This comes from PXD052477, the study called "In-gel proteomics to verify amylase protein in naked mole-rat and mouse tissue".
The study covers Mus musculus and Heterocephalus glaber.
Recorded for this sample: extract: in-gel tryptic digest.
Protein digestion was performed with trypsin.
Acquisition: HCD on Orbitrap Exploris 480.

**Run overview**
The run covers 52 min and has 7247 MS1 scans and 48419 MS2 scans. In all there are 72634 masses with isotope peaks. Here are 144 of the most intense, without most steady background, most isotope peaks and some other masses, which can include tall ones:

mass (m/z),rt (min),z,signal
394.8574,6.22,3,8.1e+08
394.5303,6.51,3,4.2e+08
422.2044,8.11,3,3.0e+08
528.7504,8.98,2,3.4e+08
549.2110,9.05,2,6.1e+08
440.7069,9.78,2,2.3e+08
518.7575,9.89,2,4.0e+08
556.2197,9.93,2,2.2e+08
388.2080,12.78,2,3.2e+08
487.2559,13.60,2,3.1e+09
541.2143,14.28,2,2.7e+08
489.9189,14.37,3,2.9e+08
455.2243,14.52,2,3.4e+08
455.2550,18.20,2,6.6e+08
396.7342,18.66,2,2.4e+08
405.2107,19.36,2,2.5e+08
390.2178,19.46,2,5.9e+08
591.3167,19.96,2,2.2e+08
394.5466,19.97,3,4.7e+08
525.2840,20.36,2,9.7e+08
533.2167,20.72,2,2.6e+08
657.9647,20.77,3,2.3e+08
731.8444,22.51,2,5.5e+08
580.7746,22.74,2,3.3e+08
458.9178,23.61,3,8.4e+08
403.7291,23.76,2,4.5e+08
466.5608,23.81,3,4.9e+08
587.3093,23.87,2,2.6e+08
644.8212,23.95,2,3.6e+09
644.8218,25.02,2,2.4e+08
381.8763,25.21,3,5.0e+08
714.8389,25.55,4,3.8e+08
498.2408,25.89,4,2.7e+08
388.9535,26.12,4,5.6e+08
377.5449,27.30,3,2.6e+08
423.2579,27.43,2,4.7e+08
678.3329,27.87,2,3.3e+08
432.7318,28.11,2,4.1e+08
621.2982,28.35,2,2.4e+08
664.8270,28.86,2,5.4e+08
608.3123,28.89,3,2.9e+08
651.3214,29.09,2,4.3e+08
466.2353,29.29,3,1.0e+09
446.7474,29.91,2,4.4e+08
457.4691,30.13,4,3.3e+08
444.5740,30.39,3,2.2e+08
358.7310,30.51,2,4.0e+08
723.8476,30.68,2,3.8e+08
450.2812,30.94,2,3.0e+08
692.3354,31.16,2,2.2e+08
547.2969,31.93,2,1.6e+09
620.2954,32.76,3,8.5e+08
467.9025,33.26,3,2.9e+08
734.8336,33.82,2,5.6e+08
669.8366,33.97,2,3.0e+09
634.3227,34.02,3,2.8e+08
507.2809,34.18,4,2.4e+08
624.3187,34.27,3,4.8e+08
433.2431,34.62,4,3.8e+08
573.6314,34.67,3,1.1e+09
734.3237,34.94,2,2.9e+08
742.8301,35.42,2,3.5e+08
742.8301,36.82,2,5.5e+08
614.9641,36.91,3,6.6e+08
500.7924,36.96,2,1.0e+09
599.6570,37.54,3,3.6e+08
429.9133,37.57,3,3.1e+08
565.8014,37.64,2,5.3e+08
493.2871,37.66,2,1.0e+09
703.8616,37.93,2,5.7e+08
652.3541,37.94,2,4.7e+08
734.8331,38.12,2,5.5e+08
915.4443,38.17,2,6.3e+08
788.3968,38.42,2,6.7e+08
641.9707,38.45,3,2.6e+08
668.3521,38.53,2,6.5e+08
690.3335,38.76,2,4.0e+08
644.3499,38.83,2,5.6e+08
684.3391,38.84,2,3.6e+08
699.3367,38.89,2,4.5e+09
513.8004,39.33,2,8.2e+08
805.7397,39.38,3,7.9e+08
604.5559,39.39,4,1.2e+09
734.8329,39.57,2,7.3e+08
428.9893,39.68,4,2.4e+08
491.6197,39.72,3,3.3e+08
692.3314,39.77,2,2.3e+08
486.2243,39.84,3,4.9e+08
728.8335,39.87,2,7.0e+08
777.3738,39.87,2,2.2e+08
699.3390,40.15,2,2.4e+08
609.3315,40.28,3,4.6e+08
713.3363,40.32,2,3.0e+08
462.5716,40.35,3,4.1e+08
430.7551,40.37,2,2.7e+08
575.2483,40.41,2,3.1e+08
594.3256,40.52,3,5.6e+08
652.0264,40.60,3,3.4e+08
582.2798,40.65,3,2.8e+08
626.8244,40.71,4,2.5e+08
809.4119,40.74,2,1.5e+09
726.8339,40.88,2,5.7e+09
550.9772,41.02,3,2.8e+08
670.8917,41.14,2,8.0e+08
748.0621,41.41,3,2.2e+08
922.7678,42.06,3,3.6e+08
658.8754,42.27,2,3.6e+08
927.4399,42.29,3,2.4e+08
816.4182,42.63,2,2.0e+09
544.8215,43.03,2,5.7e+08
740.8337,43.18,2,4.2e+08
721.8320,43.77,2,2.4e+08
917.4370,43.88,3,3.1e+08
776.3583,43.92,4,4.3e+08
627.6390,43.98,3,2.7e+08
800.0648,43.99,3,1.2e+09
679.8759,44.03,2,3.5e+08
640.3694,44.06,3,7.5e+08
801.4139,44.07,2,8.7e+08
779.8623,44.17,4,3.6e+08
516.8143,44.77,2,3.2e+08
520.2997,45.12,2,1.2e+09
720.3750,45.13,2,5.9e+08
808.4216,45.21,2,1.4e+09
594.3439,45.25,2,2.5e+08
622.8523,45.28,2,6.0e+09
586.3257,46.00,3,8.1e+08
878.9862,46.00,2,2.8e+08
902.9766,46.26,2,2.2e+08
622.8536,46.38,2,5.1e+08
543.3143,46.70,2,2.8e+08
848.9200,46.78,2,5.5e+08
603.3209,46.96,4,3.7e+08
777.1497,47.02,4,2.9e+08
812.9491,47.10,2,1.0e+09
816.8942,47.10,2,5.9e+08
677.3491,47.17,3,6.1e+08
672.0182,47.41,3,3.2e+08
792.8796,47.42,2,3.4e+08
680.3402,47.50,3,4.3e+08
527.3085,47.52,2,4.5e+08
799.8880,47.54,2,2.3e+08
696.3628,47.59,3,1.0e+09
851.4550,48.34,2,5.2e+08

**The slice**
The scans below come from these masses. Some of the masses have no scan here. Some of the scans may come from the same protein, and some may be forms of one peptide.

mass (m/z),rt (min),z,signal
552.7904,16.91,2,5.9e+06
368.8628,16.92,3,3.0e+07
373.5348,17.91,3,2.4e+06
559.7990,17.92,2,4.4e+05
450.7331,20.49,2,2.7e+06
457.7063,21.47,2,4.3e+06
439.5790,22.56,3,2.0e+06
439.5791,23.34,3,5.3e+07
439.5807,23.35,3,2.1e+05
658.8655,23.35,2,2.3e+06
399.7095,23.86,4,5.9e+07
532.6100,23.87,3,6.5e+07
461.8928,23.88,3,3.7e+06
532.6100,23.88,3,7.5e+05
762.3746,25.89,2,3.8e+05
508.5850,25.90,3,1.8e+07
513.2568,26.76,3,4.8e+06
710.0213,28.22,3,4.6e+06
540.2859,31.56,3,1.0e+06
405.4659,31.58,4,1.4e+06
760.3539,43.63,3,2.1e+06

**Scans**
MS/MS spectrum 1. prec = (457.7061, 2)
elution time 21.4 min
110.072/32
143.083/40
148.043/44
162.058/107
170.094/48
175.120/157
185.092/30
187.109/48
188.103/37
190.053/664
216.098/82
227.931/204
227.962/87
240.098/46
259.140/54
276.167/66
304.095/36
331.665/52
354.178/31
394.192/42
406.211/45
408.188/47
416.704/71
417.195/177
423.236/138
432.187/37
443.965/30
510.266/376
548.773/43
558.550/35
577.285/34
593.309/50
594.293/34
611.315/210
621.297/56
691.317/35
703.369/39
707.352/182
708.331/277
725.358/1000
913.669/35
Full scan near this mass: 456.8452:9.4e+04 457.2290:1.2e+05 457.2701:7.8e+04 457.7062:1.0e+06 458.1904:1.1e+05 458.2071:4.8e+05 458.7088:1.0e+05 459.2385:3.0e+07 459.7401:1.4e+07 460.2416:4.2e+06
Ranked matches:
1) [Acetyl]-M[Oxidation]NTSFTR (99%)
Interpreted peaks:
110.072/32 unknown
143.083/40 unknown
148.043/44 unknown
162.058/107 a1
170.094/48 unknown
175.120/157 y1
185.092/30 unknown
187.109/48 unknown
188.103/37 int(NT-CO)
190.053/664 b1
216.098/82 int(NT)
227.931/204 unknown
227.962/87 unknown
240.098/46 b2-CH4SO
259.140/54 y2-NH3
276.167/66 y2
304.095/36 b2
331.665/52 unknown
354.178/31 y6-H2O²⁺
394.192/42 unknown
406.211/45 y3-NH3
408.188/47 unknown
416.704/71 unknown
417.195/177 unknown
423.236/138 y3
432.187/37 unknown
443.965/30 unknown
510.266/376 y4
548.773/43 unknown
558.550/35 unknown
577.285/34 unknown
593.309/50 y5-H2O
594.293/34 y5-NH3
611.315/210 y5
621.297/56 unknown
691.317/35 unknown
703.369/39 unknown
707.352/182 y6-H2O
708.331/277 y6-NH3
725.358/1000 y6
913.669/35 unknown

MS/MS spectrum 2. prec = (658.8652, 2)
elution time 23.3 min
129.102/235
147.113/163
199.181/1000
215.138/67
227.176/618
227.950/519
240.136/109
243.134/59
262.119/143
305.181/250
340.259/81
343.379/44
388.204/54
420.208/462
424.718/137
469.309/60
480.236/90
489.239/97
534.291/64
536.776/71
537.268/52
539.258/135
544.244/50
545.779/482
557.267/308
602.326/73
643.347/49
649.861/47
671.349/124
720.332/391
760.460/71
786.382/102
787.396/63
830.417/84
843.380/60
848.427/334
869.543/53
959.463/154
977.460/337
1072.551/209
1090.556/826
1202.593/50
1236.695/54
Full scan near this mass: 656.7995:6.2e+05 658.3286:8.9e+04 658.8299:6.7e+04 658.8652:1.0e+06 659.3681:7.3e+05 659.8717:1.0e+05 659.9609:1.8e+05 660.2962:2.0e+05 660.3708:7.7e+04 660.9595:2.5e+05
Ranked matches:
1) LILEKYHDGTK (99%)
Interpreted peaks:
129.102/235 y1-H2O
147.113/163 y1
199.181/1000 a2
215.138/67 int(LE-CO)
227.176/618 b2
227.950/519 unknown
240.136/109 unknown
243.134/59 int(LE)
262.119/143 unknown
305.181/250 y3
340.259/81 b3
343.379/44 unknown
388.204/54 unknown
420.208/462 y4
424.718/137 y7²⁺
469.309/60 b4
480.236/90 y8-H2O²⁺
489.239/97 y8²⁺
534.291/64 int(LEKY)
536.776/71 y9-H2O²⁺
537.268/52 y9-NH3²⁺
539.258/135 y5-H2O
544.244/50 unknown
545.779/482 y9²⁺
557.267/308 y5
602.326/73 y10²⁺
643.347/49 unknown
649.861/47 p-H2O²⁺
671.349/124 unknown
720.332/391 y6
760.460/71 b6
786.382/102 unknown
787.396/63 unknown
830.417/84 y7-H2O
843.380/60 unknown
848.427/334 y7
869.543/53 unknown
959.463/154 y8-H2O
977.460/337 y8
1072.551/209 y9-H2O
1090.556/826 y9
1202.593/50 unknown
1236.695/54 unknown

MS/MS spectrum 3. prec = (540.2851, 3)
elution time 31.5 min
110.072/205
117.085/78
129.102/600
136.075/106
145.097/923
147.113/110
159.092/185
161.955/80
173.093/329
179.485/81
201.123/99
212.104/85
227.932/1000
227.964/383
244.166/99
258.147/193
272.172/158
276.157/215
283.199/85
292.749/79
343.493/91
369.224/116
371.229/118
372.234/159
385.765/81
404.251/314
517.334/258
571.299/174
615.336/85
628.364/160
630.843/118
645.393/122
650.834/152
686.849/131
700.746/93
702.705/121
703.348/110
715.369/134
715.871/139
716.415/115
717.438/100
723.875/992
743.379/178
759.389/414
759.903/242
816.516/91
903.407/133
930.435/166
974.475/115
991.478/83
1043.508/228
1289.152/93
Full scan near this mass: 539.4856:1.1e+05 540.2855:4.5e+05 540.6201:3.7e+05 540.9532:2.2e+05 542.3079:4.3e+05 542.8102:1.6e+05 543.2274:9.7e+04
Ranked matches:
1) TAWRLDC[Carbamidomethyl]AQLKEK (99%)
Interpreted peaks:
110.072/205 unknown
117.085/78 unknown
129.102/600 y1-H2O
136.075/106 unknown
145.097/923 a2
147.113/110 y1
159.092/185 W immonium
161.955/80 unknown
173.093/329 b2
179.485/81 unknown
201.123/99 unknown
212.104/85 unknown
227.932/1000 unknown
227.964/383 unknown
244.166/99 unknown
258.147/193 y2-H2O
272.172/158 unknown
276.157/215 y2
283.199/85 unknown
292.749/79 unknown
343.493/91 unknown
369.224/116 unknown
371.229/118 int(LKE)
372.234/159 unknown
385.765/81 unknown
404.251/314 y3
517.334/258 y4
571.299/174 int(WRLD)
615.336/85 unknown
628.364/160 b5
630.843/118 y10²⁺
645.393/122 y5
650.834/152 unknown
686.849/131 unknown
700.746/93 unknown
702.705/121 unknown
703.348/110 unknown
715.369/134 y11-NH3²⁺
715.871/139 y11-NH3²⁺ M+1
716.415/115 unknown
717.438/100 unknown
723.875/992 y11²⁺
743.379/178 b6
759.389/414 y12²⁺
759.903/242 unknown
816.516/91 unknown
903.407/133 b7
930.435/166 unknown
974.475/115 y8-NH3
991.478/83 y8
1043.508/228 unknown
1289.152/93 unknown

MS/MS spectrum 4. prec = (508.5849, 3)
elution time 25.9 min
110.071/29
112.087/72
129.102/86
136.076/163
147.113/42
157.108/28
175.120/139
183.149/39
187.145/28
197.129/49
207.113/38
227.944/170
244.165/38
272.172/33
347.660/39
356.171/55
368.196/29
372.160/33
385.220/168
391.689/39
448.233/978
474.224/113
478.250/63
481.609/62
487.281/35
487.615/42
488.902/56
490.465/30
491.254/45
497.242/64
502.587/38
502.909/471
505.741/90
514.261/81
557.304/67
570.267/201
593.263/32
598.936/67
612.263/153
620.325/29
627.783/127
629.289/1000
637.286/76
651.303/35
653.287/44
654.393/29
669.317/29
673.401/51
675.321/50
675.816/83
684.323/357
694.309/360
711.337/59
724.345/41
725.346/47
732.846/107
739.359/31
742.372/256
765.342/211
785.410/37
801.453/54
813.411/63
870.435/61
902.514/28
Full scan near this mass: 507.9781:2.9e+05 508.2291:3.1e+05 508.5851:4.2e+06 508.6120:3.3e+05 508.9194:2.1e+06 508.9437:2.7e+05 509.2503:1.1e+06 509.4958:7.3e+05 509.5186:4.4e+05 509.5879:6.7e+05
Ranked matches:
1) RLDEDLAGYC[Carbamidomethyl]RR (99%)
Interpreted peaks:
110.071/29 unknown
112.087/72 R-NH3 immonium
129.102/86 unknown
136.076/163 Y immonium
147.113/42 unknown
157.108/28 y1-H2O
175.120/139 y1
183.149/39 unknown
187.145/28 unknown
197.129/49 unknown
207.113/38 unknown
227.944/170 unknown
244.165/38 unknown
272.172/33 unknown
347.660/39 y5-NH3²⁺
356.171/55 y5²⁺
368.196/29 b3-NH3
372.160/33 unknown
385.220/168 b3
391.689/39 y6²⁺
448.233/978 y7²⁺
474.224/113 y3-NH3
478.250/63 unknown
481.609/62 unknown
487.281/35 unknown
487.615/42 unknown
488.902/56 unknown
490.465/30 unknown
491.254/45 y3
497.242/64 b4-NH3
502.587/38 p-H2O³⁺
502.909/471 p-NH3³⁺
505.741/90 y8²⁺
514.261/81 b4
557.304/67 unknown
570.267/201 y9²⁺
593.263/32 unknown
598.936/67 unknown
612.263/153 b5-NH3
620.325/29 unknown
627.783/127 y10²⁺
629.289/1000 b5
637.286/76 y4-NH3
651.303/35 unknown
653.287/44 unknown
654.393/29 unknown
669.317/29 unknown
673.401/51 unknown
675.321/50 b11²⁺
675.816/83 y11-NH3²⁺
684.323/357 y11²⁺
694.309/360 y5-NH3
711.337/59 y5
724.345/41 unknown
725.346/47 b6-NH3
732.846/107 unknown
739.359/31 unknown
742.372/256 b6
765.342/211 y6-NH3
785.410/37 unknown
801.453/54 unknown
813.411/63 b7
870.435/61 b8
902.514/28 unknown

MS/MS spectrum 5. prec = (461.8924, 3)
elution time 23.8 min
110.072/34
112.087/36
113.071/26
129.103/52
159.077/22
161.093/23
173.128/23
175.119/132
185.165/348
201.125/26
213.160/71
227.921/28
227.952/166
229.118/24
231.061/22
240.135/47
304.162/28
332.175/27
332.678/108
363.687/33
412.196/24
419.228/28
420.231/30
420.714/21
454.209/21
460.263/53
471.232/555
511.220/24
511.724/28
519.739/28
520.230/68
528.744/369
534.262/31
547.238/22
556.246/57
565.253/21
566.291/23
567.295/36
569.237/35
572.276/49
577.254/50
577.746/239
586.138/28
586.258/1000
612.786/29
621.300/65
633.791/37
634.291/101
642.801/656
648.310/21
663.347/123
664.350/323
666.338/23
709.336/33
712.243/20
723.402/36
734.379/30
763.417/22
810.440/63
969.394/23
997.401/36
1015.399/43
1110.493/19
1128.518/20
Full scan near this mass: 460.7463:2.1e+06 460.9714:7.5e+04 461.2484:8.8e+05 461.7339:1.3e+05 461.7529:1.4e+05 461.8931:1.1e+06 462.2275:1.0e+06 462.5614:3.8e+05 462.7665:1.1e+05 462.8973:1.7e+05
Ranked matches:
1) VLDDTNHERER (99%)
Interpreted peaks:
110.072/34 H immonium
112.087/36 R-NH3 immonium
113.071/26 unknown
129.103/52 unknown
159.077/22 unknown
161.093/23 unknown
173.128/23 unknown
175.119/132 y1
185.165/348 a2
201.125/26 int(LD-CO)
213.160/71 b2
227.921/28 unknown
227.952/166 unknown
229.118/24 int(LD)
231.061/22 int(DD)
240.135/47 unknown
304.162/28 y2
332.175/27 unknown
332.678/108 unknown
363.687/33 y5²⁺
412.196/24 y6-NH3²⁺
419.228/28 unknown
420.231/30 unknown
420.714/21 unknown
454.209/21 unknown
460.263/53 y3
471.232/555 y7²⁺
511.220/24 unknown
511.724/28 unknown
519.739/28 y8-H2O²⁺
520.230/68 y8-NH3²⁺
528.744/369 y8²⁺
534.262/31 unknown
547.238/22 unknown
556.246/57 unknown
565.253/21 unknown
566.291/23 unknown
567.295/36 unknown
569.237/35 unknown
572.276/49 y4-NH3
577.254/50 y9-H2O²⁺
577.746/239 y9-NH3²⁺
586.138/28 unknown
586.258/1000 y9²⁺
612.786/29 unknown
621.300/65 unknown
633.791/37 y10-H2O²⁺
634.291/101 y10-NH3²⁺
642.801/656 y10²⁺
648.310/21 unknown
663.347/123 unknown
664.350/323 unknown
666.338/23 unknown
709.336/33 y5-NH3
712.243/20 unknown
723.402/36 unknown
734.379/30 unknown
763.417/22 unknown
810.440/63 unknown
969.394/23 unknown
997.401/36 unknown
1015.399/43 unknown
1110.493/19 unknown
1128.518/20 unknown

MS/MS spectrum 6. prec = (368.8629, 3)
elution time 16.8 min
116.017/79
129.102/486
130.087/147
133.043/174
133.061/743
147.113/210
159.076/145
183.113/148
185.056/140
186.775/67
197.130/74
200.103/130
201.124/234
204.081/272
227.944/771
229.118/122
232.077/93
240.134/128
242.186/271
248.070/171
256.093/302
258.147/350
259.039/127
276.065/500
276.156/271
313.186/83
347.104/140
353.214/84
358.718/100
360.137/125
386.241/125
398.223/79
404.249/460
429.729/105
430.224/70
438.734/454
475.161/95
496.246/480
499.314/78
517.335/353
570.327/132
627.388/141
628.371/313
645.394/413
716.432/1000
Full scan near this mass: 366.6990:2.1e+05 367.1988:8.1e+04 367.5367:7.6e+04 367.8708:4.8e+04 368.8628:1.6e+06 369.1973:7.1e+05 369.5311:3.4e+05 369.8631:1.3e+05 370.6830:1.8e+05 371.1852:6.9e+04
Against scan 3, this peptide measures about 514.27 Da lighter. The peaks in common include that scan's y1, y2, y3, y4 and y5. Moved by the same mass: that scan's b6 to 229.118 (b2 here).
Ranked matches:
1) LDC[Carbamidomethyl]AQLKEK (99%)
Interpreted peaks:
116.017/79 unknown
129.102/486 y1-H2O
130.087/147 y1-NH3
133.043/174 C(cam) immonium
133.061/743 unknown
147.113/210 y1
159.076/145 unknown
183.113/148 unknown
185.056/140 unknown
186.775/67 unknown
197.130/74 unknown
200.103/130 int(AQ)
201.124/234 a2
204.081/272 int(C[Carbamidomethyl]A-CO)
227.944/771 unknown
229.118/122 b2
232.077/93 int(C[Carbamidomethyl]A)
240.134/128 unknown
242.186/271 int(LK)
248.070/171 int(DC[Carbamidomethyl]-CO)
256.093/302 unknown
258.147/350 y2-H2O
259.039/127 unknown
276.065/500 int(DC[Carbamidomethyl])
276.156/271 y2
313.186/83 int(AQL)
347.104/140 int(DC[Carbamidomethyl]A)
353.214/84 unknown
358.718/100 y6²⁺
360.137/125 unknown
386.241/125 y3-H2O
398.223/79 unknown
404.249/460 y3
429.729/105 y7-H2O²⁺
430.224/70 y7-NH3²⁺
438.734/454 y7²⁺
475.161/95 int(DC[Carbamidomethyl]AQ)
496.246/480 y8²⁺
499.314/78 unknown
517.335/353 y4
570.327/132 unknown
627.388/141 y5-H2O
628.371/313 y5-NH3
645.394/413 y5
716.432/1000 y6

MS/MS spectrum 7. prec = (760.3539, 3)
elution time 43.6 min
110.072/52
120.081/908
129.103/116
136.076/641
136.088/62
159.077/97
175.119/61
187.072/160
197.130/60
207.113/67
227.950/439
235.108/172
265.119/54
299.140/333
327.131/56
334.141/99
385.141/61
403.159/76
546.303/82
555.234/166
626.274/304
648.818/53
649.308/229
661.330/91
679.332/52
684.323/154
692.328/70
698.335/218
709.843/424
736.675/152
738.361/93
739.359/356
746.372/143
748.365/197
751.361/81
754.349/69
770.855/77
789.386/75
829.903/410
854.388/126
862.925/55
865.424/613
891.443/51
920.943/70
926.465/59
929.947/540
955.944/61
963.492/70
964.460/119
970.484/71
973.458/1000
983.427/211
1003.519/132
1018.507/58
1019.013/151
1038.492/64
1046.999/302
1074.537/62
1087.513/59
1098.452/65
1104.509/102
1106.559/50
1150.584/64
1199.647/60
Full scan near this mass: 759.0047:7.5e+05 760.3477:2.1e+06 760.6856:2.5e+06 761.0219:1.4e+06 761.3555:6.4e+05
Ranked matches:
1) ADFSEAYKRLDEDLAGYC[Carbamidomethyl]R (99%)
Interpreted peaks:
110.072/52 unknown
120.081/908 F immonium
129.103/116 unknown
136.076/641 Y immonium
136.088/62 unknown
159.077/97 a2
175.119/61 y1
187.072/160 b2
197.130/60 unknown
207.113/67 int(FS-CO)
227.950/439 unknown
235.108/172 int(FS)
265.119/54 unknown
299.140/333 unknown
327.131/56 unknown
334.141/99 b3
385.141/61 unknown
403.159/76 b4-H2O
546.303/82 unknown
555.234/166 y4
626.274/304 y5
648.818/53 b11²⁺
649.308/229 y16³⁺
661.330/91 unknown
679.332/52 unknown
684.323/154 y11²⁺
692.328/70 unknown
698.335/218 y17³⁺
709.843/424 unknown
736.675/152 y18³⁺
738.361/93 unknown
739.359/356 y6
746.372/143 unknown
748.365/197 y12²⁺
751.361/81 unknown
754.349/69 p-H2O³⁺
770.855/77 b13²⁺
789.386/75 unknown
829.903/410 y13²⁺
854.388/126 y7
862.925/55 b15²⁺
865.424/613 y14²⁺
891.443/51 unknown
920.943/70 y15-H2O²⁺
926.465/59 unknown
929.947/540 y15²⁺
955.944/61 unknown
963.492/70 unknown
964.460/119 y16-H2O²⁺
970.484/71 unknown
973.458/1000 y16²⁺
983.427/211 y8
1003.519/132 unknown
1018.507/58 unknown
1019.013/151 unknown
1038.492/64 y17-NH3²⁺
1046.999/302 y17²⁺
1074.537/62 unknown
1087.513/59 unknown
1098.452/65 y9
1104.509/102 y18²⁺
1106.559/50 unknown
1150.584/64 unknown
1199.647/60 unknown

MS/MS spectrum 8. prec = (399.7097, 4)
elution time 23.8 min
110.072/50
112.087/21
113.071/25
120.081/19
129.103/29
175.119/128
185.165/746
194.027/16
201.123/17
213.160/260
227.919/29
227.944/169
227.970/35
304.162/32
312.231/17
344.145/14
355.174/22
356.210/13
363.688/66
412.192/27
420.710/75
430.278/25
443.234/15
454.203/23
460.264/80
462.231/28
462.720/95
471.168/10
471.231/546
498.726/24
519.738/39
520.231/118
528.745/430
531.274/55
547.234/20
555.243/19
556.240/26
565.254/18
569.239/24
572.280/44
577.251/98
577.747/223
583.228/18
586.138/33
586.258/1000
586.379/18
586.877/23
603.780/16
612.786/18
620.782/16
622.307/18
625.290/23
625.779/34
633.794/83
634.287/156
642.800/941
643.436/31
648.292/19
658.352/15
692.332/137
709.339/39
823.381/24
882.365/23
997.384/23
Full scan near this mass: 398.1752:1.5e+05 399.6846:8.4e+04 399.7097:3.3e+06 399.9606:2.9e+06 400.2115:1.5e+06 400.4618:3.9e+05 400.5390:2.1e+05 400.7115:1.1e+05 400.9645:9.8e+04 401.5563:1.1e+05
Relative to scan 5, this peptide measures about 212.15 Da heavier. The two peak together, so the shorter may have broken off the longer in the ion source. Shared peaks include scan 5's y1, y2, y3, y5²⁺, y7²⁺, y8²⁺, y9²⁺ and y10²⁺.
Ranked matches:
1) VLVLDDTNHERER (99%)
Interpreted peaks:
110.072/50 H immonium
112.087/21 R-NH3 immonium
113.071/25 unknown
120.081/19 unknown
129.103/29 unknown
175.119/128 y1
185.165/746 a2
194.027/16 unknown
201.123/17 unknown
213.160/260 b2
227.919/29 unknown
227.944/169 unknown
227.970/35 unknown
304.162/32 y2
312.231/17 b3
344.145/14 int(LDD)
355.174/22 y5-NH3²⁺
356.210/13 unknown
363.688/66 y5²⁺
412.192/27 y6-NH3²⁺
420.710/75 y6²⁺
430.278/25 unknown
443.234/15 y3-NH3
454.203/23 unknown
460.264/80 y3
462.231/28 y7-H2O²⁺
462.720/95 y7-NH3²⁺
471.168/10 unknown
471.231/546 y7²⁺
498.726/24 unknown
519.738/39 y8-H2O²⁺
520.231/118 y8-NH3²⁺
528.745/430 y8²⁺
531.274/55 unknown
547.234/20 unknown
555.243/19 unknown
556.240/26 unknown
565.254/18 unknown
569.239/24 unknown
572.280/44 y4-NH3
577.251/98 y9-H2O²⁺
577.747/223 y9-NH3²⁺
583.228/18 unknown
586.138/33 unknown
586.258/1000 y9²⁺
586.379/18 unknown
586.877/23 unknown
603.780/16 unknown
612.786/18 unknown
620.782/16 unknown
622.307/18 unknown
625.290/23 unknown
625.779/34 unknown
633.794/83 y10-H2O²⁺
634.287/156 y10-NH3²⁺
642.800/941 y10²⁺
643.436/31 unknown
648.292/19 unknown
658.352/15 unknown
692.332/137 y11²⁺
709.339/39 y5-NH3
823.381/24 y6-NH3
882.365/23 unknown
997.384/23 unknown

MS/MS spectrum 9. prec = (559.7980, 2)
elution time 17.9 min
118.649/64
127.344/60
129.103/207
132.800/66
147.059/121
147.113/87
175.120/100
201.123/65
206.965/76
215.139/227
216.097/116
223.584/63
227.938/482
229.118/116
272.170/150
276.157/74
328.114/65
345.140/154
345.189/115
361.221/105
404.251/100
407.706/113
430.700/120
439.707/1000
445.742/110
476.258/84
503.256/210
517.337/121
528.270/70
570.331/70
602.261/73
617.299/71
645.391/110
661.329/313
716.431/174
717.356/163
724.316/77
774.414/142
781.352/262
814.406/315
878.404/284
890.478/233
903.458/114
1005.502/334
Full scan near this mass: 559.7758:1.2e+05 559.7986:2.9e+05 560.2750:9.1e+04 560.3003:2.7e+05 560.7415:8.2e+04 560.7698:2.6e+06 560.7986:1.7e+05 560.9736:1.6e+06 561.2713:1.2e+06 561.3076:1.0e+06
Against scan 6, the neutral mass is about 14.01 Da heavier. Shared peaks include that scan's b2, y1, y2, y3, y4, y5 and y6. Shifted by that mass, divided by the ion's charge: scan 6's y7²⁺ to 445.742, y8²⁺ to 503.256.
Ranked matches:
1) LDC[Propionamide]AQLKEK (90%)
Interpreted peaks:
118.649/64 unknown
127.344/60 unknown
129.103/207 y1-H2O
132.800/66 unknown
147.059/121 unknown
147.113/87 y1
175.120/100 unknown
201.123/65 a2
206.965/76 unknown
215.139/227 unknown
216.097/116 unknown
223.584/63 unknown
227.938/482 unknown
229.118/116 b2
272.170/150 unknown
276.157/74 y2
328.114/65 unknown
345.140/154 unknown
345.189/115 unknown
361.221/105 unknown
404.251/100 y3
407.706/113 unknown
430.700/120 unknown
439.707/1000 unknown
445.742/110 y7²⁺
476.258/84 unknown
503.256/210 y8²⁺
517.337/121 y4
528.270/70 unknown
570.331/70 unknown
602.261/73 b5
617.299/71 unknown
645.391/110 y5
661.329/313 unknown
716.431/174 y6
717.356/163 unknown
724.316/77 unknown
774.414/142 unknown
781.352/262 unknown
814.406/315 unknown
878.404/284 unknown
890.478/233 y7
903.458/114 unknown
1005.502/334 y8

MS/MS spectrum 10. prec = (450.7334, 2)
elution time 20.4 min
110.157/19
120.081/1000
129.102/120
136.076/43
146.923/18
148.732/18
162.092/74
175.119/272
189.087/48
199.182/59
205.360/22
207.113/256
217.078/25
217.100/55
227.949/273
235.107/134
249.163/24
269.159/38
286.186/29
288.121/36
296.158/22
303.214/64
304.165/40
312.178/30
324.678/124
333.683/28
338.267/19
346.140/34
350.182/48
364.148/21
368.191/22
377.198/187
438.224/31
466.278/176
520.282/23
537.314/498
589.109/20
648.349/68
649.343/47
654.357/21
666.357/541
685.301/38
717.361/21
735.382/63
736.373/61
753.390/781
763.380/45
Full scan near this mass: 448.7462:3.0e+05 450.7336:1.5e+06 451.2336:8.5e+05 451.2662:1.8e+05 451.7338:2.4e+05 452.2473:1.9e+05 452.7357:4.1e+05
Ranked matches:
1) FSEAYKR (99%)
Interpreted peaks:
110.157/19 unknown
120.081/1000 F immonium
129.102/120 unknown
136.076/43 Y immonium
146.923/18 unknown
148.732/18 unknown
162.092/74 unknown
175.119/272 y1
189.087/48 unknown
199.182/59 unknown
205.360/22 unknown
207.113/256 a2
217.078/25 unknown
217.100/55 b2-H2O
227.949/273 unknown
235.107/134 b2
249.163/24 unknown
269.159/38 y4²⁺
286.186/29 y2-NH3
288.121/36 int(SEA)
296.158/22 unknown
303.214/64 y2
304.165/40 unknown
312.178/30 unknown
324.678/124 y5-H2O²⁺
333.683/28 y5²⁺
338.267/19 unknown
346.140/34 b3-H2O
350.182/48 unknown
364.148/21 b3
368.191/22 y6-H2O²⁺
377.198/187 y6²⁺
438.224/31 unknown
466.278/176 y3
520.282/23 y4-NH3
537.314/498 y4
589.109/20 unknown
648.349/68 y5-H2O
649.343/47 unknown
654.357/21 unknown
666.357/541 y5
685.301/38 unknown
717.361/21 unknown
735.382/63 y6-H2O
736.373/61 unknown
753.390/781 y6
763.380/45 unknown

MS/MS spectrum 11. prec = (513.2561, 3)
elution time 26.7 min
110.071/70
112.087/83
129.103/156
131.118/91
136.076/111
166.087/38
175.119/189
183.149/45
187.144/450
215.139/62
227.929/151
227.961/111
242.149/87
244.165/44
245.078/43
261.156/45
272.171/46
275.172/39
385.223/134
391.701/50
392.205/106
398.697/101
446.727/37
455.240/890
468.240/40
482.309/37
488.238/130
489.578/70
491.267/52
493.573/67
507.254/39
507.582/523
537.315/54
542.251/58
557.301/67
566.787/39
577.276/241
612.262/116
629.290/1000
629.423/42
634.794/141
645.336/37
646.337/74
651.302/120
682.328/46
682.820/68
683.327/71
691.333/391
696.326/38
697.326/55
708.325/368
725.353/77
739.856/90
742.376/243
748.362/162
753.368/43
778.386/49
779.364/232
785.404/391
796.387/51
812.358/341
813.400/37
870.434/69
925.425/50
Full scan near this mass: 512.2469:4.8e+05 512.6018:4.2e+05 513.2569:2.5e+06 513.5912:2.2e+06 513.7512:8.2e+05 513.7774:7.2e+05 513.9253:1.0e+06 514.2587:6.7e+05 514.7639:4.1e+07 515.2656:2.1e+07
Relative to scan 4, the neutral mass is about 14.01 Da heavier. Shared peaks include that scan's b3, b5, b6, b7, b8 and y1. Shifted by that mass, divided by the ion's charge: that scan's b11²⁺ to 682.328, y5 to 725.353, y6²⁺ to 398.697, y7²⁺ to 455.240, y9²⁺ to 577.276.
Ranked matches:
1) RLDEDLAGYC[Propionamide]RR (75%)
Interpreted peaks:
110.071/70 unknown
112.087/83 R-NH3 immonium
129.103/156 unknown
131.118/91 unknown
136.076/111 Y immonium
166.087/38 unknown
175.119/189 y1
183.149/45 unknown
187.144/450 unknown
215.139/62 unknown
227.929/151 unknown
227.961/111 unknown
242.149/87 int(LAG)
244.165/44 unknown
245.078/43 int(DE)
261.156/45 unknown
272.171/46 unknown
275.172/39 unknown
385.223/134 b3
391.701/50 unknown
392.205/106 unknown
398.697/101 y6²⁺
446.727/37 y7-NH3²⁺
455.240/890 y7²⁺
468.240/40 unknown
482.309/37 unknown
488.238/130 y3-NH3
489.578/70 unknown
491.267/52 unknown
493.573/67 unknown
507.254/39 p-H2O³⁺
507.582/523 p-NH3³⁺
537.315/54 unknown
542.251/58 unknown
557.301/67 unknown
566.787/39 unknown
577.276/241 y9²⁺
612.262/116 b5-NH3
629.290/1000 b5
629.423/42 unknown
634.794/141 y10²⁺
645.336/37 unknown
646.337/74 unknown
651.302/120 y4-NH3
682.328/46 b11²⁺
682.820/68 y11-NH3²⁺
683.327/71 y11-NH3²⁺ M+1
691.333/391 y11²⁺
696.326/38 unknown
697.326/55 unknown
708.325/368 y5-NH3
725.353/77 y5
739.856/90 unknown
742.376/243 b6
748.362/162 unknown
753.368/43 unknown
778.386/49 unknown
779.364/232 y6-NH3
785.404/391 unknown
796.387/51 y6
812.358/341 unknown
813.400/37 b7
870.434/69 b8
925.425/50 unknown

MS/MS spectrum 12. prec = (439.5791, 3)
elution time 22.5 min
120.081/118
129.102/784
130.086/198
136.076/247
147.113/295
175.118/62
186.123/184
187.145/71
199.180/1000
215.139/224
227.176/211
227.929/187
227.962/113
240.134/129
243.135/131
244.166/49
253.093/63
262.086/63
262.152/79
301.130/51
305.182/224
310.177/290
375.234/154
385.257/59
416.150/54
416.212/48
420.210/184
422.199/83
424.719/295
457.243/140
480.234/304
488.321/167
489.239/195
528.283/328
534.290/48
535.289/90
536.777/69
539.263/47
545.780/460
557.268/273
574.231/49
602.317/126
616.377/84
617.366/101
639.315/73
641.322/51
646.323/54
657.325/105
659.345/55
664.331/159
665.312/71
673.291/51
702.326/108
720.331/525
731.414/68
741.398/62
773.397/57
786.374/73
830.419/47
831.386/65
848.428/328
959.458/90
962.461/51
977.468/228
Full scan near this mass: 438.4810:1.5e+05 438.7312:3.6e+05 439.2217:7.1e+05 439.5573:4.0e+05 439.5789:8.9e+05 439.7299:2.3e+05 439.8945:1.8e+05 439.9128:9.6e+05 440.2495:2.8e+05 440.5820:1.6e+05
The same neutral mass as scan 2, at another charge. Recurring here: that scan's y5, y6, y7, y7²⁺, y8, y8²⁺, y9²⁺ and y10²⁺.
Ranked matches:
1) LILEKYHDGTK (99%)
Interpreted peaks:
120.081/118 unknown
129.102/784 y1-H2O
130.086/198 y1-NH3
136.076/247 Y immonium
147.113/295 y1
175.118/62 unknown
186.123/184 unknown
187.145/71 unknown
199.180/1000 a2
215.139/224 int(LE-CO)
227.176/211 b2
227.929/187 unknown
227.962/113 unknown
240.134/129 unknown
243.135/131 int(LE)
244.166/49 unknown
253.093/63 int(HD)
262.086/63 unknown
262.152/79 unknown
301.130/51 int(YH)
305.182/224 y3
310.177/290 unknown
375.234/154 unknown
385.257/59 unknown
416.150/54 unknown
416.212/48 unknown
420.210/184 y4
422.199/83 unknown
424.719/295 y7²⁺
457.243/140 unknown
480.234/304 y8-H2O²⁺
488.321/167 unknown
489.239/195 y8²⁺
528.283/328 unknown
534.290/48 int(LEKY)
535.289/90 b9²⁺
536.777/69 y9-H2O²⁺
539.263/47 unknown
545.780/460 y9²⁺
557.268/273 y5
574.231/49 unknown
602.317/126 y10²⁺
616.377/84 unknown
617.366/101 unknown
639.315/73 unknown
641.322/51 unknown
646.323/54 unknown
657.325/105 unknown
659.345/55 unknown
664.331/159 unknown
665.312/71 unknown
673.291/51 unknown
702.326/108 y6-H2O
720.331/525 y6
731.414/68 unknown
741.398/62 unknown
773.397/57 unknown
786.374/73 unknown
830.419/47 y7-H2O
831.386/65 unknown
848.428/328 y7
959.458/90 y8-H2O
962.461/51 unknown
977.468/228 y8

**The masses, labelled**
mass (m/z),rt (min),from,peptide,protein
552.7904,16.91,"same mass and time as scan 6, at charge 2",LDC[Carbamidomethyl]AQLKEK,Cnp
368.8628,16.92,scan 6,LDC[Carbamidomethyl]AQLKEK,Cnp
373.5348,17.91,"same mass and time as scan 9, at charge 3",LDC[Propionamide]AQLKEK,Cnp
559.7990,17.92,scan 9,LDC[Propionamide]AQLKEK,Cnp
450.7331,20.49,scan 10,FSEAYKR,Cnp
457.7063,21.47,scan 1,[Acetyl]-M[Oxidation]NTSFTR,Cnp
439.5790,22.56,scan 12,LILEKYHDGTK,Cnp
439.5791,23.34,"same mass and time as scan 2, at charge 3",LILEKYHDGTK,Cnp
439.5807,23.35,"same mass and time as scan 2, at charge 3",LILEKYHDGTK,Cnp
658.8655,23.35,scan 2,LILEKYHDGTK,Cnp
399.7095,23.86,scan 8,VLVLDDTNHERER,Cnp
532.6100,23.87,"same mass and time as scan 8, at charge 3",VLVLDDTNHERER,Cnp
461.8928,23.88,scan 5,VLDDTNHERER,Cnp
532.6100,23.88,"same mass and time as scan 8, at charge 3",VLVLDDTNHERER,Cnp
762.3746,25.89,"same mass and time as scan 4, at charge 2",RLDEDLAGYC[Carbamidomethyl]RR,Cnp
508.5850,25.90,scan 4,RLDEDLAGYC[Carbamidomethyl]RR,Cnp
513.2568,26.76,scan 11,RLDEDLAGYC[Propionamide]RR (uncertain),"Cnp, if the peptide is right"
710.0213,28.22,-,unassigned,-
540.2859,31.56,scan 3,TAWRLDC[Carbamidomethyl]AQLKEK,Cnp
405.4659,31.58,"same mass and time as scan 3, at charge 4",TAWRLDC[Carbamidomethyl]AQLKEK,Cnp
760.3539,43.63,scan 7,ADFSEAYKRLDEDLAGYC[Carbamidomethyl]R,Cnp

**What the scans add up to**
- Scans 1, 2, 3, 4, 5, 6, 7, 8, 9, 10 and 12: 9 peptides of 2',3'-cyclic-nucleotide 3'-phosphodiesterase (Cnp, P16330, Mus musculus). These scans cover residues 1-7, 69-79, 94-113, 117-129 and 151-163 of its 420 residues. Scan 11 may belong here too.